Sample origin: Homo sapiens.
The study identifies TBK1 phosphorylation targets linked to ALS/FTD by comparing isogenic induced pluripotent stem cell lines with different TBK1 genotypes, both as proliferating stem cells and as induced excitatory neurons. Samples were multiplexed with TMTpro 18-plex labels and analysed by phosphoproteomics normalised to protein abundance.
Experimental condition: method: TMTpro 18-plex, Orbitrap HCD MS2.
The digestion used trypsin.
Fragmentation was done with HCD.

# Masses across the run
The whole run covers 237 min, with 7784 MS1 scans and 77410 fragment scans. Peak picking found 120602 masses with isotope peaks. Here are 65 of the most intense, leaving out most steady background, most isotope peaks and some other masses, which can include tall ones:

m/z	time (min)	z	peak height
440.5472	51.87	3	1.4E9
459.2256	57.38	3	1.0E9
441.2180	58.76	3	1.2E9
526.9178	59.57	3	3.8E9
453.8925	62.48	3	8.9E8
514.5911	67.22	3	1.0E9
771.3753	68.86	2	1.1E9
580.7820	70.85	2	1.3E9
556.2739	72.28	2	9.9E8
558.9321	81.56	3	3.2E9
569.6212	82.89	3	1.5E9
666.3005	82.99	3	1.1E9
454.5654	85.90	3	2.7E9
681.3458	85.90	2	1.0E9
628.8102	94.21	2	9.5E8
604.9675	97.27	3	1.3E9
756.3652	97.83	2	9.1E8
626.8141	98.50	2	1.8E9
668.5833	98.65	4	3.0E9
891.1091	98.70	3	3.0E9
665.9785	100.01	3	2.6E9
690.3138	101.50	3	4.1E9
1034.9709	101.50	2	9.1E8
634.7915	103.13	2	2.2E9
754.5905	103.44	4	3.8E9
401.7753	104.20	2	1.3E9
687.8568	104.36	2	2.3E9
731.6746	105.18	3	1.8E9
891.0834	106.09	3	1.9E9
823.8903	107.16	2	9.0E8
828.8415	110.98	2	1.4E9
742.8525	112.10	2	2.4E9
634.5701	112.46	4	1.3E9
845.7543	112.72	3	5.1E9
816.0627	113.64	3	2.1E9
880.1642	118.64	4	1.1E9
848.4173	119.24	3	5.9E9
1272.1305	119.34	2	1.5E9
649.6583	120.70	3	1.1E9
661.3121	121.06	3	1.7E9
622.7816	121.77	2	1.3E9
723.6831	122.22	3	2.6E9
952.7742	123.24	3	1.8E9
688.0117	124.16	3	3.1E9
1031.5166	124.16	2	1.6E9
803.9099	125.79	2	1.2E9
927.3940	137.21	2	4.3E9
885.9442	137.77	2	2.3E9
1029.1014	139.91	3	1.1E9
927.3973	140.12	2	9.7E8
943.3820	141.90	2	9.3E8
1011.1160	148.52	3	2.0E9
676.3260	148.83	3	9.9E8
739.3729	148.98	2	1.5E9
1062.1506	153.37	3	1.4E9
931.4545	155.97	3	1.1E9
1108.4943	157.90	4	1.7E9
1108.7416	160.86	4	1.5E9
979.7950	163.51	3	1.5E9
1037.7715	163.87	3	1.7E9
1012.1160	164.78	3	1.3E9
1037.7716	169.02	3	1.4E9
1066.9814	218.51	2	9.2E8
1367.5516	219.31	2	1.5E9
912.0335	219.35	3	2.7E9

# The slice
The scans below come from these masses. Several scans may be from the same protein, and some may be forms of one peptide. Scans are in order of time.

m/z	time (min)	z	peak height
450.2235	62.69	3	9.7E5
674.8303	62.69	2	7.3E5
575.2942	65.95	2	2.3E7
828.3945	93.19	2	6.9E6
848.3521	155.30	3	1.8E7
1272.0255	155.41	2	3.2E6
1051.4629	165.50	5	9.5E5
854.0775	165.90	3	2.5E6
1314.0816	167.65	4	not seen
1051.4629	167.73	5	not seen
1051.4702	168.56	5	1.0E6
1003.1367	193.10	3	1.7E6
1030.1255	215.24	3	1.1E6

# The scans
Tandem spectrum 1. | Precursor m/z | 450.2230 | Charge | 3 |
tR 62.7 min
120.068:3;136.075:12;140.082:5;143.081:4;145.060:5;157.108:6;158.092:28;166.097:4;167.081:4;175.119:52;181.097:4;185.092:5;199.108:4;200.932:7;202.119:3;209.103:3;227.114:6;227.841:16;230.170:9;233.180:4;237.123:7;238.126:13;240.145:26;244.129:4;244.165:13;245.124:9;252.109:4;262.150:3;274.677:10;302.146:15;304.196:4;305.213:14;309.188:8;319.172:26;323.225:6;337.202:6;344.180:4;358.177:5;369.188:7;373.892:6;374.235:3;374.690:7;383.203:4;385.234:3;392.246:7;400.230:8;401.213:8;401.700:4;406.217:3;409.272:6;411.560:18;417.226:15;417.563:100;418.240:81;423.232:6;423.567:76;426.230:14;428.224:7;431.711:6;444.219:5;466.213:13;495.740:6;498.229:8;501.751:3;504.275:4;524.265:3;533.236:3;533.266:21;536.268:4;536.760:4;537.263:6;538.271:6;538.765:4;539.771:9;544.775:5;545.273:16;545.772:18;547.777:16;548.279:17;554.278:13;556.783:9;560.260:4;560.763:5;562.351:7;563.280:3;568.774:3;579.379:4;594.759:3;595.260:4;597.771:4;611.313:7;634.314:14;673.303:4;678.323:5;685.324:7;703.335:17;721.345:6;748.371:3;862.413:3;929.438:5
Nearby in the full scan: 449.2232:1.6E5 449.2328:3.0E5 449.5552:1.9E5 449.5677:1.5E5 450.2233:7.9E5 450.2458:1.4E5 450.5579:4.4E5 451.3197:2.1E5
ID: [TMTpro]-SRS[Phospho]TDVGSR
Certainty: fairly high
Could also be: [TMTpro]-S[Phospho]RSTDVGSR, very low
The doubt is over which residue is modified.
Source protein: Centrosomal protein of 170 kDa (CEP170, Q5SW79)
Peak annotations (top candidate): 145.060: int(GS) | 157.108: y1-H2O | 158.092: y1-NH3 | 175.119: y1 | 244.129: int(VGS) | 245.124: y2-NH3 | 262.150: y2 | 274.677: b2++ | 302.146: y3-NH3 | 305.213: intact tag | 309.188: b3-H3PO4++ | 319.172: y3 | 358.177: b3++ | 392.246: b1 | 400.230: y4-H2O | 401.213: y4-NH3 | 417.226: b5-H3PO4++ | 417.563: parent-H3PO4+++ | 418.240: y4 | 444.219: parent-H2O+++ | 466.213: b5++ | 533.266: y5 | 634.314: y6 | 703.335: y7-H3PO4

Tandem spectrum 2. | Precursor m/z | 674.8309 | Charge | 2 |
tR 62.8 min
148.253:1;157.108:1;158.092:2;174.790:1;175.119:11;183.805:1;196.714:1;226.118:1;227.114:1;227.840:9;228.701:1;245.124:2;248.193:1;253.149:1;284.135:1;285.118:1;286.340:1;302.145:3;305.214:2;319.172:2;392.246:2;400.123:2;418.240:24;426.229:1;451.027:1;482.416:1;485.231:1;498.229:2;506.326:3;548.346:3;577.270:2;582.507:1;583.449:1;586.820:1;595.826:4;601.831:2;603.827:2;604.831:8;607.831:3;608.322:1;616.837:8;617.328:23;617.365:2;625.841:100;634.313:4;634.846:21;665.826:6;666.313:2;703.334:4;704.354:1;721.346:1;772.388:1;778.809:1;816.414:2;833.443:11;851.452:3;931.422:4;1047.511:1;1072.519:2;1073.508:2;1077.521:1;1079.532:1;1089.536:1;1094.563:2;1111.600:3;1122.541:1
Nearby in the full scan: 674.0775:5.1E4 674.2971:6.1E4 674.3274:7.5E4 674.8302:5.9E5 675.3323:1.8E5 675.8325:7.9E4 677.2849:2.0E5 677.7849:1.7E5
Same neutral mass as scan 1, in a different charge state and at about the same time. The peaks in common include that scan's b1, y1, y3, y4 and y6.
ID: [TMTpro]-SRS[Phospho]TDVGSR
Certainty: fairly high
Source protein: Centrosomal protein of 170 kDa (CEP170, Q5SW79)
Peak annotations: 157.108: y1-H2O | 158.092: y1-NH3 | 175.119: y1 | 245.124: y2-NH3 | 302.145: y3-NH3 | 305.214: intact tag | 319.172: y3 | 392.246: b1 | 418.240: y4 | 548.346: b2 | 617.365: b3-H3PO4 | 625.841: parent-H3PO4++ | 634.313: y6 | 665.826: parent-H2O++ | 666.313: parent-NH3++ | 703.334: y7-H3PO4 | 833.443: b5-H3PO4 | 931.422: b5

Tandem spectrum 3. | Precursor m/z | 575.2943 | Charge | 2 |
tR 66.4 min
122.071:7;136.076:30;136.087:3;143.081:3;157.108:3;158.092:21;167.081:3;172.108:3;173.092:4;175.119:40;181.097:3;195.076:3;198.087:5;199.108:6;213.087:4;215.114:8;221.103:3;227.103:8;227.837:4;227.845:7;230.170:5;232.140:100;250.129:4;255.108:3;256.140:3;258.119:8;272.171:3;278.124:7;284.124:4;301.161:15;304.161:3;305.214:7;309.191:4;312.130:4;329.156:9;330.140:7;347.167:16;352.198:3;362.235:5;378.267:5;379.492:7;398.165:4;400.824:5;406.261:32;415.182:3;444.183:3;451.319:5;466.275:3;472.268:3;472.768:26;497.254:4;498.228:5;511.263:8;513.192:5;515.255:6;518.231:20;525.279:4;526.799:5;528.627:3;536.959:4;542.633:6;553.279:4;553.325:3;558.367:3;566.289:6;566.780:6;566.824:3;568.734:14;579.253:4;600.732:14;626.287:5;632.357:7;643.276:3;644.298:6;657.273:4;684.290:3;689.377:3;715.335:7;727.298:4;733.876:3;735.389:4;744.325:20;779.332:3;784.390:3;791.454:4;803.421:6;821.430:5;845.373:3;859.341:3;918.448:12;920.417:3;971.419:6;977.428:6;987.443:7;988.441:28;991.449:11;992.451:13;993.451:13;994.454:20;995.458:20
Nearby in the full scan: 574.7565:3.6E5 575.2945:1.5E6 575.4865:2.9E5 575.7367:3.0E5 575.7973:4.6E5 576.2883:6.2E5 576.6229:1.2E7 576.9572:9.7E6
ID: [TMTpro]-TPEGNN[Deamidated]GR
Certainty: high
Source protein: Centrosomal protein of 170 kDa (CEP170, Q5SW79) (or a close relative)
Peak annotations: 157.108: y1-H2O | 158.092: y1-NH3 | 175.119: y1 | 215.114: y2-NH3 | 232.140: y2 | 284.124: int(PEG) | 305.214: intact tag | 329.156: y3-H2O | 330.140: y3-NH3 | 347.167: y3 | 378.267: a1 | 398.165: int(PEGN) | 406.261: b1 | 444.183: y4-NH3 | 513.192: int(PEGNN[Deamidated]) | 518.231: y5 | 566.289: parent-H2O++ | 566.780: parent-NH3++ | 632.357: b3 | 689.377: b4 | 727.298: y7-NH3 | 744.325: y7 | 803.421: b5 | 918.448: b6

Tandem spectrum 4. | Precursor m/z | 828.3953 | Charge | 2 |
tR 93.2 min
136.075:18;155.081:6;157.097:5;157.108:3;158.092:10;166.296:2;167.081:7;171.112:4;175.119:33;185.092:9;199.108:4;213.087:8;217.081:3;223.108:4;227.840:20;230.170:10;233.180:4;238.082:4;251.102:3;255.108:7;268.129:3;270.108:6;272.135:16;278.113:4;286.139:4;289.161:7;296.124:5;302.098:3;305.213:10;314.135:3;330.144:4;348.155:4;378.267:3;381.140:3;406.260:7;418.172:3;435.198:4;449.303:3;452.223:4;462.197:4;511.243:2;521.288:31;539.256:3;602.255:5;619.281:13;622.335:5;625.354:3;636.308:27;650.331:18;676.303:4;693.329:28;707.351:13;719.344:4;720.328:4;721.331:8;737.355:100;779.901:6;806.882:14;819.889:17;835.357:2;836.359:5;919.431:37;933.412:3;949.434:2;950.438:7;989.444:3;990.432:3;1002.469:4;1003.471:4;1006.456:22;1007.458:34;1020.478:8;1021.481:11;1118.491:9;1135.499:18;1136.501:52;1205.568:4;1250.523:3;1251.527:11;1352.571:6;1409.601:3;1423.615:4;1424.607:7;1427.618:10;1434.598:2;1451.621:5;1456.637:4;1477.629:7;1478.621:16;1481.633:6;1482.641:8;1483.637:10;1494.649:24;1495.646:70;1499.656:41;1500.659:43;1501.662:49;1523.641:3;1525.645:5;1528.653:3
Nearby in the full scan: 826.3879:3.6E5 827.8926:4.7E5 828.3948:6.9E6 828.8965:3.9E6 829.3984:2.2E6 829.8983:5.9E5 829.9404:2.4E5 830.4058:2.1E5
ID: [TMTpro]-TDEGPDTPSYNR
Certainty: high
Source protein: Centrosomal protein of 170 kDa (CEP170, Q5SW79)
Peak annotations: 136.075: immonium Y | 157.108: y1-H2O | 158.092: y1-NH3 | 175.119: y1 | 268.129: int(TPS-H2O) | 270.108: int(GPD) | 272.135: y2-NH3 | 286.139: int(TPS) | 289.161: y2 | 296.124: int(PDT-H2O) | 302.098: int(DEG) | 305.213: intact tag | 314.135: int(PDT) | 330.144: int(PSY-H2O) | 348.155: int(PSY) | 378.267: a1 | 406.260: b1 | 435.198: y3-NH3 | 452.223: y3 | 462.197: int(PSYN) | 521.288: b2 | 539.256: y4 | 619.281: y5-NH3 | 622.335: a3 | 636.308: y5 | 650.331: b3 | 707.351: b4 | 719.344: y6-H2O | 720.328: y6-NH3 | 737.355: y6 | 835.357: y7-NH3 | 919.431: b6 | 949.434: y8 | 1002.469: b7-H2O | 1003.471: b7-H2O iso1 | 1006.456: y9 | 1020.478: b7 | 1021.481: b7 iso1 | 1135.499: y10 | 1250.523: y11

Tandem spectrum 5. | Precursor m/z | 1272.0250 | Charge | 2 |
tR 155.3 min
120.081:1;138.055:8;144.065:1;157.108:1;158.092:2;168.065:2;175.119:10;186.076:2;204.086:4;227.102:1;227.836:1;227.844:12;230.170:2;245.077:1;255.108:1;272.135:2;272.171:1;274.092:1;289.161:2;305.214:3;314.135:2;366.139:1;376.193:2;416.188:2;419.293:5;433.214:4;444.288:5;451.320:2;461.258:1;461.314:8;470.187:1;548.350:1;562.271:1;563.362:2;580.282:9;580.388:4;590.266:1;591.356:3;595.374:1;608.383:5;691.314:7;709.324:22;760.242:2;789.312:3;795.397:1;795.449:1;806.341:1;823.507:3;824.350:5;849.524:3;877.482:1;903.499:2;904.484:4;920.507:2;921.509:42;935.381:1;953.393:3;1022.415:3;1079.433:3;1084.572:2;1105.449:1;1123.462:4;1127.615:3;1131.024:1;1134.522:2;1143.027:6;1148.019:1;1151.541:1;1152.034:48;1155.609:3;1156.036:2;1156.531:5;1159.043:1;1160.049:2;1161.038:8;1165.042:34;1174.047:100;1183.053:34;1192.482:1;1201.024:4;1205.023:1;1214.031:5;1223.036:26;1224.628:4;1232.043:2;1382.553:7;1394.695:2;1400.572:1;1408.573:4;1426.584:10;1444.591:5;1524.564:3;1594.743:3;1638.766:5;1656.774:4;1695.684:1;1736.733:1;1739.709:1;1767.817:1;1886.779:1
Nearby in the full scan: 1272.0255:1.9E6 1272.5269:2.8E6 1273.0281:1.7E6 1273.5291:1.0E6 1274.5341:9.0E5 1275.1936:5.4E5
ID: [TMTpro]-RFPTDYAS[Phospho]TS[Phospho]EDEFGSNR
Certainty: fairly high
Could also be: [TMTpro]-RFPTDYAS[Phospho]T[Phospho]SEDEFGSNR, very low
The doubt is over which residue is modified.
Source protein: Centrosomal protein of 170 kDa (CEP170, Q5SW79)
Peak annotations (top candidate): 120.081: immonium F | 157.108: y1-H2O | 158.092: y1-NH3 | 175.119: y1 | 272.135: y2-NH3 | 289.161: y2 | 305.214: intact tag | 314.135: int(PTD) | 376.193: y3 | 416.188: y4-NH3 | 433.214: y4 | 461.314: b1 | 562.271: y5-H2O | 580.282: y5 | 580.388: a2 | 591.356: b2-NH3 | 608.383: b2 | 691.314: y6-H2O | 709.324: y6 | 806.341: y7-H2O | 824.350: y7 | 903.499: b5-H2O | 904.484: b5-NH3 | 921.509: b5 | 935.381: y8-H2O | 953.393: y8 | 1022.415: y9-H3PO4 | 1084.572: b6 | 1123.462: y10-H3PO4 | 1127.615: a7 | 1155.609: b7 | 1223.036: parent-H3PO4++ | 1224.628: b8-H3PO4 | 1524.564: y13-H3PO4 | 1736.733: b12-H3PO4

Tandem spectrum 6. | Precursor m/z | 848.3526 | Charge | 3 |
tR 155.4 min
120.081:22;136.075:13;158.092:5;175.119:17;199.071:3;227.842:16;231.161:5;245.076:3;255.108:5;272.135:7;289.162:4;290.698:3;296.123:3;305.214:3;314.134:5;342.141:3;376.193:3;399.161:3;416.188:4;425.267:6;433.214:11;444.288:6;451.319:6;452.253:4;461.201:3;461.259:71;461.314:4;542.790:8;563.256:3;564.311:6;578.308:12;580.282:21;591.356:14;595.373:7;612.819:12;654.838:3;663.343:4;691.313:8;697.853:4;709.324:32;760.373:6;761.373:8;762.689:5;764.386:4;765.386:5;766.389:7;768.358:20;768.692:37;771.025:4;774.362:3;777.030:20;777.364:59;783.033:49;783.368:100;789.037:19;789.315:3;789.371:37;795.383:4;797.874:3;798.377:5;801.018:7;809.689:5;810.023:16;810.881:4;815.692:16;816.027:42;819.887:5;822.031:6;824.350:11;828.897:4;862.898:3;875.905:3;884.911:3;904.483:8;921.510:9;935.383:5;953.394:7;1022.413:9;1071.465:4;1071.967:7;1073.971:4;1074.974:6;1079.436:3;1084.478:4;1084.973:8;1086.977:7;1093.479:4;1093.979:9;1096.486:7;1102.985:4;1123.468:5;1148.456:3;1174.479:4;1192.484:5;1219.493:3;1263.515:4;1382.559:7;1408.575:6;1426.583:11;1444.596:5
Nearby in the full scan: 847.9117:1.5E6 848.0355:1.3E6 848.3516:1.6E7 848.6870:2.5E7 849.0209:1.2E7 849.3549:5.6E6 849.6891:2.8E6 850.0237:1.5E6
Same neutral mass as scan 5, in a different charge state and at about the same time. Recurring here: that scan's y1, y2, y3, y4, y5, y6, y7 and y8.
ID: [TMTpro]-RFPTDYAS[Phospho]TS[Phospho]EDEFGSNR
Certainty: high
Source protein: Centrosomal protein of 170 kDa (CEP170, Q5SW79)
Peak annotations: 120.081: immonium F | 136.075: immonium Y | 158.092: y1-NH3 | 175.119: y1 | 231.161: b1++ | 272.135: y2-NH3 | 289.162: y2 | 296.123: int(PTD-H2O) | 305.214: intact tag | 314.134: int(PTD) | 376.193: y3 | 416.188: y4-NH3 | 433.214: y4 | 452.253: b5-H2O++ | 461.201: int(FPTD) | 461.259: b5++ | 461.314: b1 | 542.790: b6++ | 563.256: y5-NH3 | 578.308: b7++ | 580.282: y5 | 591.356: b2-NH3 | 612.819: b8-H3PO4++ | 663.343: b9-H3PO4++ | 691.313: y6-H2O | 709.324: y6 | 815.692: parent-H3PO4+++ | 816.027: parent-H3PO4+++ iso1 | 824.350: y7 | 904.483: b5-NH3 | 921.510: b5 | 935.383: y8-H2O | 953.394: y8 | 1022.413: y9-H3PO4 | 1123.468: y10-H3PO4

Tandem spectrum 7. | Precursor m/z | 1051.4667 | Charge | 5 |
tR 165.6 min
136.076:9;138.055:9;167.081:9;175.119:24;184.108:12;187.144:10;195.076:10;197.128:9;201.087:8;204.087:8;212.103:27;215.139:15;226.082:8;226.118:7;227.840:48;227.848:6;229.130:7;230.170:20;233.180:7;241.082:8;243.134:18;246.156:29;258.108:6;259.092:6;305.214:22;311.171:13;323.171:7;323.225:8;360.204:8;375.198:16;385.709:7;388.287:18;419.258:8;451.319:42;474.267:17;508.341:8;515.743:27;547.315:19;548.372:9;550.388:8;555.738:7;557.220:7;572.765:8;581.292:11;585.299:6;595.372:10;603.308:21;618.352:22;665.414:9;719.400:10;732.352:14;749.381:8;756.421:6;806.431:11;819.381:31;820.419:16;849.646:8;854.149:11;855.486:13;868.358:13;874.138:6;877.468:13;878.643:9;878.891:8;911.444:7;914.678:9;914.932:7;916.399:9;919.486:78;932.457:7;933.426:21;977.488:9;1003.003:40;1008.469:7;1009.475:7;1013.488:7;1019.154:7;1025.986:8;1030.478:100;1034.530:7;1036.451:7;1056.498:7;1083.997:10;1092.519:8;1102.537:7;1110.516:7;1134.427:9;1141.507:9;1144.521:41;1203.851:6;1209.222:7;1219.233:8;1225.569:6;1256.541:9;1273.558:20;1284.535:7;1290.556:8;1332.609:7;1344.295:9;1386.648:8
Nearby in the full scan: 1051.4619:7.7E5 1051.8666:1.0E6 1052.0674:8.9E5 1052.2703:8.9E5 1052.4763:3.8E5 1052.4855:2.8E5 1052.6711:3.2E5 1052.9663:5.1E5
ID: [TMTpro]-NQATSATS[Phospho]EK[TMTpro]DNDDDQS[Phospho]DK[TMTpro]GTYT[Phospho]IELENPNSEEVEAR
Certainty: very low
Could also be: [TMTpro]-NQATSATS[Phospho]EK[TMTpro]DNDDDQS[Phospho]DK[TMTpro]GT[Phospho]YTIELENPNSEEVEAR, very low; [TMTpro]-NQATSAT[Phospho]SEK[TMTpro]DNDDDQS[Phospho]DK[TMTpro]GTYT[Phospho]IELENPNSEEVEAR, very low; [TMTpro]-NQATSAT[Phospho]SEK[TMTpro]DNDDDQS[Phospho]DK[TMTpro]GT[Phospho]YTIELENPNSEEVEAR, very low
The doubt is over which residue is modified.
Source protein: Centrosomal protein of 170 kDa (CEP170, Q5SW79), if the peptide is right
Peak annotations (top candidate): 136.076: immonium Y | 175.119: y1 | 184.108: int(NP-CO) | 201.087: int(EA) | 212.103: int(NP) | 215.139: int(IE-CO) | 229.130: y2-NH3 | 241.082: int(EE-H2O) | 243.134: int(IE) | 246.156: y2 | 259.092: int(EE) | 305.214: intact tag | 375.198: y3 | 419.258: b1 | 474.267: y4 | 515.743: y9++ | 547.315: b2 | 557.220: int(PNSEE) | 572.765: y10++ | 585.299: y5-H2O | 603.308: y5 | 618.352: b3 | 719.400: b4 | 732.352: y6 | 806.431: b5 | 819.381: y7 | 877.468: b6 | 911.444: b11++ | 916.399: y8-NH3 | 919.486: b12-H3PO4++ | 933.426: y8 | 1025.986: b13++ | 1030.478: y9 | 1144.521: y10 | 1256.541: b9-H2O | 1273.558: y11 | 1386.648: y12

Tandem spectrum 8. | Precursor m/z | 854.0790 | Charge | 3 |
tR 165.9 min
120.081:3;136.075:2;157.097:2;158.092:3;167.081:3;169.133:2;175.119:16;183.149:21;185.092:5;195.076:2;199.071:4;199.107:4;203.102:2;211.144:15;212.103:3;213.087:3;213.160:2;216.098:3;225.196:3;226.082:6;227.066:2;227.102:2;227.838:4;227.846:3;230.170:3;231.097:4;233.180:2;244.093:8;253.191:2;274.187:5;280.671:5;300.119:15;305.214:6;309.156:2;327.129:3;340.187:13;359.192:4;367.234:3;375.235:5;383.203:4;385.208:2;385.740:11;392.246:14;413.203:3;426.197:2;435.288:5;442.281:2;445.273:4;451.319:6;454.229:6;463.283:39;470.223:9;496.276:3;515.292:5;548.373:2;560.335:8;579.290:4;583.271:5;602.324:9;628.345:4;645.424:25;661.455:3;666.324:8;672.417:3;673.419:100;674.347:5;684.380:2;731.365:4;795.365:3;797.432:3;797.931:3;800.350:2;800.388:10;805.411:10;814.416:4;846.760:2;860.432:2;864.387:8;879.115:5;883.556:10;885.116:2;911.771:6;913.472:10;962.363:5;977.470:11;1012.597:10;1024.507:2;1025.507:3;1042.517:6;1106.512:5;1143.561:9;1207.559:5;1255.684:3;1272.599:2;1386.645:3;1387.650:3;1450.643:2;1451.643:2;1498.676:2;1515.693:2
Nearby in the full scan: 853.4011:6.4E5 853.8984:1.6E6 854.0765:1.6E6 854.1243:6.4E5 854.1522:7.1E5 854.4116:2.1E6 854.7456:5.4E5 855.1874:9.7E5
ID: [TMTpro]-SAPLPLENETEIS[Phospho]ESGM[Oxidation]TVR
Certainty: high
Source protein: Centrosomal protein of 170 kDa (CEP170, Q5SW79)
Peak annotations: 158.092: y1-NH3 | 175.119: y1 | 183.149: int(PL-CO) | 203.102: int(ET-CO) | 211.144: int(PL) | 213.087: int(ET-H2O) | 216.098: int(EN-CO) | 226.082: int(EN-H2O) | 231.097: int(ET) | 244.093: int(EN) | 274.187: y2 | 305.214: intact tag | 340.187: int(PLE) | 375.235: y3 | 392.246: b1 | 435.288: a2 | 445.273: b2-H2O | 454.229: int(PLEN) | 463.283: b2 | 515.292: y5-CH4SO | 560.335: b3 | 579.290: y5 | 583.271: int(PLENE) | 602.324: y6-CH4SO | 645.424: a4 | 666.324: y6 | 673.419: b4 | 731.365: y7-CH4SO | 795.365: y7 | 864.387: y8-H3PO4 | 883.556: b6 | 962.363: y8 | 977.470: y9-H3PO4 | 1012.597: b7 | 1106.512: y10-H3PO4 | 1207.559: y11-H3PO4 | 1255.684: b9 | 1450.643: y13-H3PO4 | 1451.643: y13-H3PO4 iso1

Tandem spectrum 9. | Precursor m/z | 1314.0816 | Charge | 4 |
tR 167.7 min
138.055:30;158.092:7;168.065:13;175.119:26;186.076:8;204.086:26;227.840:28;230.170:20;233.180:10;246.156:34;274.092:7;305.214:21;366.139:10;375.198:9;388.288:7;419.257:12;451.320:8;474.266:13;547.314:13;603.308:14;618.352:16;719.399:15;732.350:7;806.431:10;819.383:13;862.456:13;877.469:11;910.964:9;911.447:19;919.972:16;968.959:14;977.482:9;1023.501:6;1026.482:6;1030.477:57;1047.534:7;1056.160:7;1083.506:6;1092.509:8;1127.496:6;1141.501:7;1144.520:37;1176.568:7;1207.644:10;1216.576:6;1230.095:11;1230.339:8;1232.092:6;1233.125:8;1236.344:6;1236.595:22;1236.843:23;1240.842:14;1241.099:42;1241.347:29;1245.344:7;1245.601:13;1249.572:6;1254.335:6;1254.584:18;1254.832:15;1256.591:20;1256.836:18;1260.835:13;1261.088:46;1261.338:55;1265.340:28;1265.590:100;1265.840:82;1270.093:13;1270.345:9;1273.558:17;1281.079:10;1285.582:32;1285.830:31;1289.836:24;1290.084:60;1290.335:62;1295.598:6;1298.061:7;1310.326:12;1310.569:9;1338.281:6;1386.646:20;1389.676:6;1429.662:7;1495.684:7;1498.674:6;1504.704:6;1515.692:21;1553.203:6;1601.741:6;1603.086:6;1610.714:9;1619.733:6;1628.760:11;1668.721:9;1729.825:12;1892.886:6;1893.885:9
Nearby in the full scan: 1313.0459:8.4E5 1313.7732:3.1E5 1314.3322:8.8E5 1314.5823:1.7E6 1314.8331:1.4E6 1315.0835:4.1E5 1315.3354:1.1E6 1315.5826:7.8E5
ID: no peptide assigned

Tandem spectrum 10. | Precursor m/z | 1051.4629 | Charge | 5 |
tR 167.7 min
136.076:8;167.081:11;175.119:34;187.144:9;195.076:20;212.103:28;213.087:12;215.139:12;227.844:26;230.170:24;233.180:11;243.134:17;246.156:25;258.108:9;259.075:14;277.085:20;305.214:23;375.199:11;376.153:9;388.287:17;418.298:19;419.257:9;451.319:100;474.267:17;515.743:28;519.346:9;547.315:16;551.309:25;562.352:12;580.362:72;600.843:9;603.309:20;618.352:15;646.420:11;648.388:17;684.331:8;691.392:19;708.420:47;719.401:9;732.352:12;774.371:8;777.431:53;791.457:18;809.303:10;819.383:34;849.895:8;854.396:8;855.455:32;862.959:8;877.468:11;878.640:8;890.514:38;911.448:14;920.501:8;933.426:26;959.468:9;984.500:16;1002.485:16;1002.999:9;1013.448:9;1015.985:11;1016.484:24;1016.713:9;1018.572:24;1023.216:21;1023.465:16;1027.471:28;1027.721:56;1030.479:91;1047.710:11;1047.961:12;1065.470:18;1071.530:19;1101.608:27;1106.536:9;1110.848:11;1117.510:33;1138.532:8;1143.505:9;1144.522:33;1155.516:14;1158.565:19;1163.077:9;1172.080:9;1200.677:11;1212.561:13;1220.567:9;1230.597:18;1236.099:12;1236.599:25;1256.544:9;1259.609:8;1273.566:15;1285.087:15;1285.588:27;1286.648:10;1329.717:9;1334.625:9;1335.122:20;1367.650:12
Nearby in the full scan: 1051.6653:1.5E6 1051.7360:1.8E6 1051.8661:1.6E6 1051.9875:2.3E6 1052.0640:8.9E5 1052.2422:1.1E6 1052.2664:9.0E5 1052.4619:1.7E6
ID: [TMTpro]-NQATSAT[Phospho]S[Phospho]EK[TMTpro]DNDDDQS[Phospho]DK[TMTpro]GTYTIELENPNSEEVEAR
Certainty: very low
Could also be: [TMTpro]-NQATS[Phospho]ATS[Phospho]EK[TMTpro]DNDDDQS[Phospho]DK[TMTpro]GTYTIELENPNSEEVEAR, very low; [TMTpro]-NQATSAT[Phospho]SEK[TMTpro]DNDDDQS[Phospho]DK[TMTpro]GTYT[Phospho]IELENPNSEEVEAR, very low; [TMTpro]-NQATSATS[Phospho]EK[TMTpro]DNDDDQS[Phospho]DK[TMTpro]GTYT[Phospho]IELENPNSEEVEAR, very low
The doubt is over which residue is modified.
Source protein: Centrosomal protein of 170 kDa (CEP170, Q5SW79), if the peptide is right
Peak annotations (top candidate): 136.076: immonium Y | 175.119: y1 | 246.156: y2 | 305.214: intact tag | 375.199: y3 | 419.257: b1 | 474.267: y4 | 515.743: y9++ | 547.315: b2 | 603.309: y5 | 618.352: b3 | 719.401: b4 | 732.352: y6 | 819.383: y7 | 877.468: b6 | 933.426: y8 | 959.468: b12-H3PO4++ | 1013.448: y9-NH3 | 1030.479: y9 | 1144.522: y10 | 1256.544: b9-H3PO4 | 1273.566: y11

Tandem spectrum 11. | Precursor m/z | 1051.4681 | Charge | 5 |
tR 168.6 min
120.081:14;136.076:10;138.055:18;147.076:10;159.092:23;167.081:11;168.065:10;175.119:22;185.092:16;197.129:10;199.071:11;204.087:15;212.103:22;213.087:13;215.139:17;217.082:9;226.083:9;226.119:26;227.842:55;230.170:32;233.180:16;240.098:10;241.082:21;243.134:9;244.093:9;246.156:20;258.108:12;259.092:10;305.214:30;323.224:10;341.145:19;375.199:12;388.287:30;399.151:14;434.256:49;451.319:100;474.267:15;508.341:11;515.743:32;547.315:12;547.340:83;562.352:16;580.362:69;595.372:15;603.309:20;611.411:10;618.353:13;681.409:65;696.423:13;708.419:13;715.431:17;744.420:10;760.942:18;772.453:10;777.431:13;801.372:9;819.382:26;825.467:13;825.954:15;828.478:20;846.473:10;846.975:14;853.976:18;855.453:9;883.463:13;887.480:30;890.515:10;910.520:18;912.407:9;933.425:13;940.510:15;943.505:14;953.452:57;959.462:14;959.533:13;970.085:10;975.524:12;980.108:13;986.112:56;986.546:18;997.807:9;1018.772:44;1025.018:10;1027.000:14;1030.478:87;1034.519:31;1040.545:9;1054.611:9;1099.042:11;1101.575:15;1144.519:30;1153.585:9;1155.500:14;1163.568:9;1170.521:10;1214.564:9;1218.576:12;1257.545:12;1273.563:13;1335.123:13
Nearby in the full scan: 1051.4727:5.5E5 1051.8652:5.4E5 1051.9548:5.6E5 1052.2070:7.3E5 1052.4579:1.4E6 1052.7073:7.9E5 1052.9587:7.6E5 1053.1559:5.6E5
ID: no reliable match

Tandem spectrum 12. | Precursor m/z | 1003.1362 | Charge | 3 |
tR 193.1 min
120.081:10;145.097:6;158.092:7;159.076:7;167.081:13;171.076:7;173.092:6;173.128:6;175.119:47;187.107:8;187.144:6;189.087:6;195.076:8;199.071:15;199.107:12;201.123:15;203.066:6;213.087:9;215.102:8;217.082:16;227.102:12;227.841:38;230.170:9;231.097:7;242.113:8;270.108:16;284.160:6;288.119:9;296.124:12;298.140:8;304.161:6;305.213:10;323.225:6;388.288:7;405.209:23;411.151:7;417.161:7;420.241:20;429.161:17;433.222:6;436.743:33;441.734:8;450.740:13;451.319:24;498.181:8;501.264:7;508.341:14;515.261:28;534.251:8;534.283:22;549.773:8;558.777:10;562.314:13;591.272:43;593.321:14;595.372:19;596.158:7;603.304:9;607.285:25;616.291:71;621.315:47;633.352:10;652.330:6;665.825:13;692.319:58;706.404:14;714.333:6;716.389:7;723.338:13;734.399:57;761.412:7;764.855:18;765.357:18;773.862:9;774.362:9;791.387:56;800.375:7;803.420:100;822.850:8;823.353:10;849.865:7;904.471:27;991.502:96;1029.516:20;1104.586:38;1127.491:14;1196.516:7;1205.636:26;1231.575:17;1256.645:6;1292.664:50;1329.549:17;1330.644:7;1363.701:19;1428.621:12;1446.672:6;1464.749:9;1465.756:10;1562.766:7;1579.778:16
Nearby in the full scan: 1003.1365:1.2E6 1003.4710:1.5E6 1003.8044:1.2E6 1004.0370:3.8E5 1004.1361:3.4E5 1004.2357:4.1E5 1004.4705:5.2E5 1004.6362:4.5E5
ID: [TMTpro]-DNSIS[Phospho]PESDVDTASTISLVTGETER
Certainty: high
Source protein: Centrosomal protein of 170 kDa (CEP170, Q5SW79)
Peak annotations: 145.097: int(TA-CO) | 158.092: y1-NH3 | 159.076: int(AS) | 171.076: int(ST-H2O) | 173.092: int(TA) | 173.128: int(SI-CO) | 175.119: y1 | 187.107: int(DV-CO) | 189.087: int(ST) | 199.071: int(ES-H2O) | 199.107: int(PE-CO) | 201.123: int(SI) | 203.066: int(SD) | 213.087: int(ET-H2O) | 215.102: int(DV) | 217.082: int(ES) | 227.102: int(PE) | 231.097: int(ET) | 270.108: int(DTA-H2O) | 288.119: int(DTA) | 304.161: y2 | 305.213: intact tag | 405.209: y3 | 417.161: int(SDVD) | 420.241: b1 | 429.161: int(PESD) | 534.251: y4 | 534.283: b2 | 591.272: y5 | 593.321: a3 | 603.304: b3-H2O | 621.315: b3 | 692.319: y6 | 706.404: a4 | 716.389: b4-H2O | 734.399: b4 | 774.362: y7-NH3 | 791.387: y7 | 803.420: b5-H3PO4 | 904.471: y8 | 991.502: y9 | 1029.516: b7-H3PO4 | 1104.586: y10 | 1127.491: b7 | 1196.516: b8-H2O | 1205.636: y11 | 1231.575: b9-H3PO4 | 1292.664: y12 | 1329.549: b9 | 1330.644: b10-H3PO4 | 1363.701: y13 | 1428.621: b10 | 1464.749: y14 | 1465.756: y14 iso1 | 1579.778: y15

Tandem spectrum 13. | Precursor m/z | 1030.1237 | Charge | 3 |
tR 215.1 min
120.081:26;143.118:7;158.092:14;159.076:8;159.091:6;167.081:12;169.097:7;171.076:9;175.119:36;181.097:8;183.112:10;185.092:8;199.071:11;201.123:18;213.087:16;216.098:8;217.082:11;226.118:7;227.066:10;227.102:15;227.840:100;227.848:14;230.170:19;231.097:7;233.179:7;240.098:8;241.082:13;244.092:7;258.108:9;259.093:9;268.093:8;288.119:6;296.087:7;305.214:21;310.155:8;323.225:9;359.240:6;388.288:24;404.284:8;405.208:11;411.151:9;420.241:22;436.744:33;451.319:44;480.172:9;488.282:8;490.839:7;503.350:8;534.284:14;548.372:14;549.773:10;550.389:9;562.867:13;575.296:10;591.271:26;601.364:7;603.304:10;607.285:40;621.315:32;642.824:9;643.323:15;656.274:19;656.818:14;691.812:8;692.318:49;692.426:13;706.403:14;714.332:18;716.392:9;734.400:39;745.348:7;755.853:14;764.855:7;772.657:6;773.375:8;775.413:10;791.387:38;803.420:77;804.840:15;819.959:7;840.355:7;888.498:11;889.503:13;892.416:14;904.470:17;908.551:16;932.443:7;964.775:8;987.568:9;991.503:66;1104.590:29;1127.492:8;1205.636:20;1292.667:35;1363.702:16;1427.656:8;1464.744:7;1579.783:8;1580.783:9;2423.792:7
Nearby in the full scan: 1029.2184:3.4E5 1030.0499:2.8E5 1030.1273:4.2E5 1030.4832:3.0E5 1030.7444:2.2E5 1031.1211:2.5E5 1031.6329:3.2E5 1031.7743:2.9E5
ID: [TMTpro]-DNSIS[Phospho]PES[Phospho]DVDTASTISLVTGETER selected as M+1
Certainty: high
Source protein: Centrosomal protein of 170 kDa (CEP170, Q5SW79)
Peak annotations: 158.092: y1-NH3 | 175.119: y1 | 288.119: int(DTA) | 305.214: intact tag | 405.208: y3 | 420.241: b1 | 534.284: b2 | 591.271: y5 | 603.304: b3-H2O | 621.315: b3 | 692.318: y6 | 706.403: a4 | 716.392: b4-H2O | 734.400: b4 | 773.375: y7-H2O | 791.387: y7 | 803.420: b5-H3PO4 | 904.470: y8 | 991.503: y9 | 1104.590: y10 | 1127.492: b7 | 1205.636: y11 | 1292.667: y12 | 1363.702: y13 | 1464.744: y14 | 1579.783: y15 | 1580.783: y15 iso1

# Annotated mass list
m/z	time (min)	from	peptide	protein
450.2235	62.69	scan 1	[TMTpro]-SRS[Phospho]TDVGSR (site uncertain)	CEP170
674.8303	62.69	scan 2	[TMTpro]-SRS[Phospho]TDVGSR	CEP170
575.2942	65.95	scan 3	[TMTpro]-TPEGNN[Deamidated]GR	CEP170 (or a close relative)
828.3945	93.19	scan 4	[TMTpro]-TDEGPDTPSYNR	CEP170
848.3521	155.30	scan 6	[TMTpro]-RFPTDYAS[Phospho]TS[Phospho]EDEFGSNR	CEP170
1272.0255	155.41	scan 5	[TMTpro]-RFPTDYAS[Phospho]TS[Phospho]EDEFGSNR (site uncertain)	CEP170
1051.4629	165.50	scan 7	[TMTpro]-NQATSATS[Phospho]EK[TMTpro]DNDDDQS[Phospho]DK[TMTpro]GTYT[Phospho]IELENPNSEEVEAR (only a guess)	CEP170, if the peptide is right
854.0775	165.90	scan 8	[TMTpro]-SAPLPLENETEIS[Phospho]ESGM[Oxidation]TVR	CEP170
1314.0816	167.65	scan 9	not assigned	-
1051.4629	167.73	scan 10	[TMTpro]-NQATSAT[Phospho]S[Phospho]EK[TMTpro]DNDDDQS[Phospho]DK[TMTpro]GTYTIELENPNSEEVEAR (only a guess)	CEP170, if the peptide is right
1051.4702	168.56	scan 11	not assigned	-
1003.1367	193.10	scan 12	[TMTpro]-DNSIS[Phospho]PESDVDTASTISLVTGETER	CEP170
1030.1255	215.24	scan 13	[TMTpro]-DNSIS[Phospho]PES[Phospho]DVDTASTISLVTGETER selected as M+1	CEP170

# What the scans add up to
- Scans 1, 2, 3, 4, 5, 6, 8, 12 and 13: 6 peptides of Centrosomal protein of 170 kDa (CEP170, Q5SW79). These scans cover residues 607-626, 914-950, 994-1002, 1232-1249 and 1376-1383 of its 1584 residues. 1 of the peptides could also come from a close relative. Scans 7 and 10 may belong here too.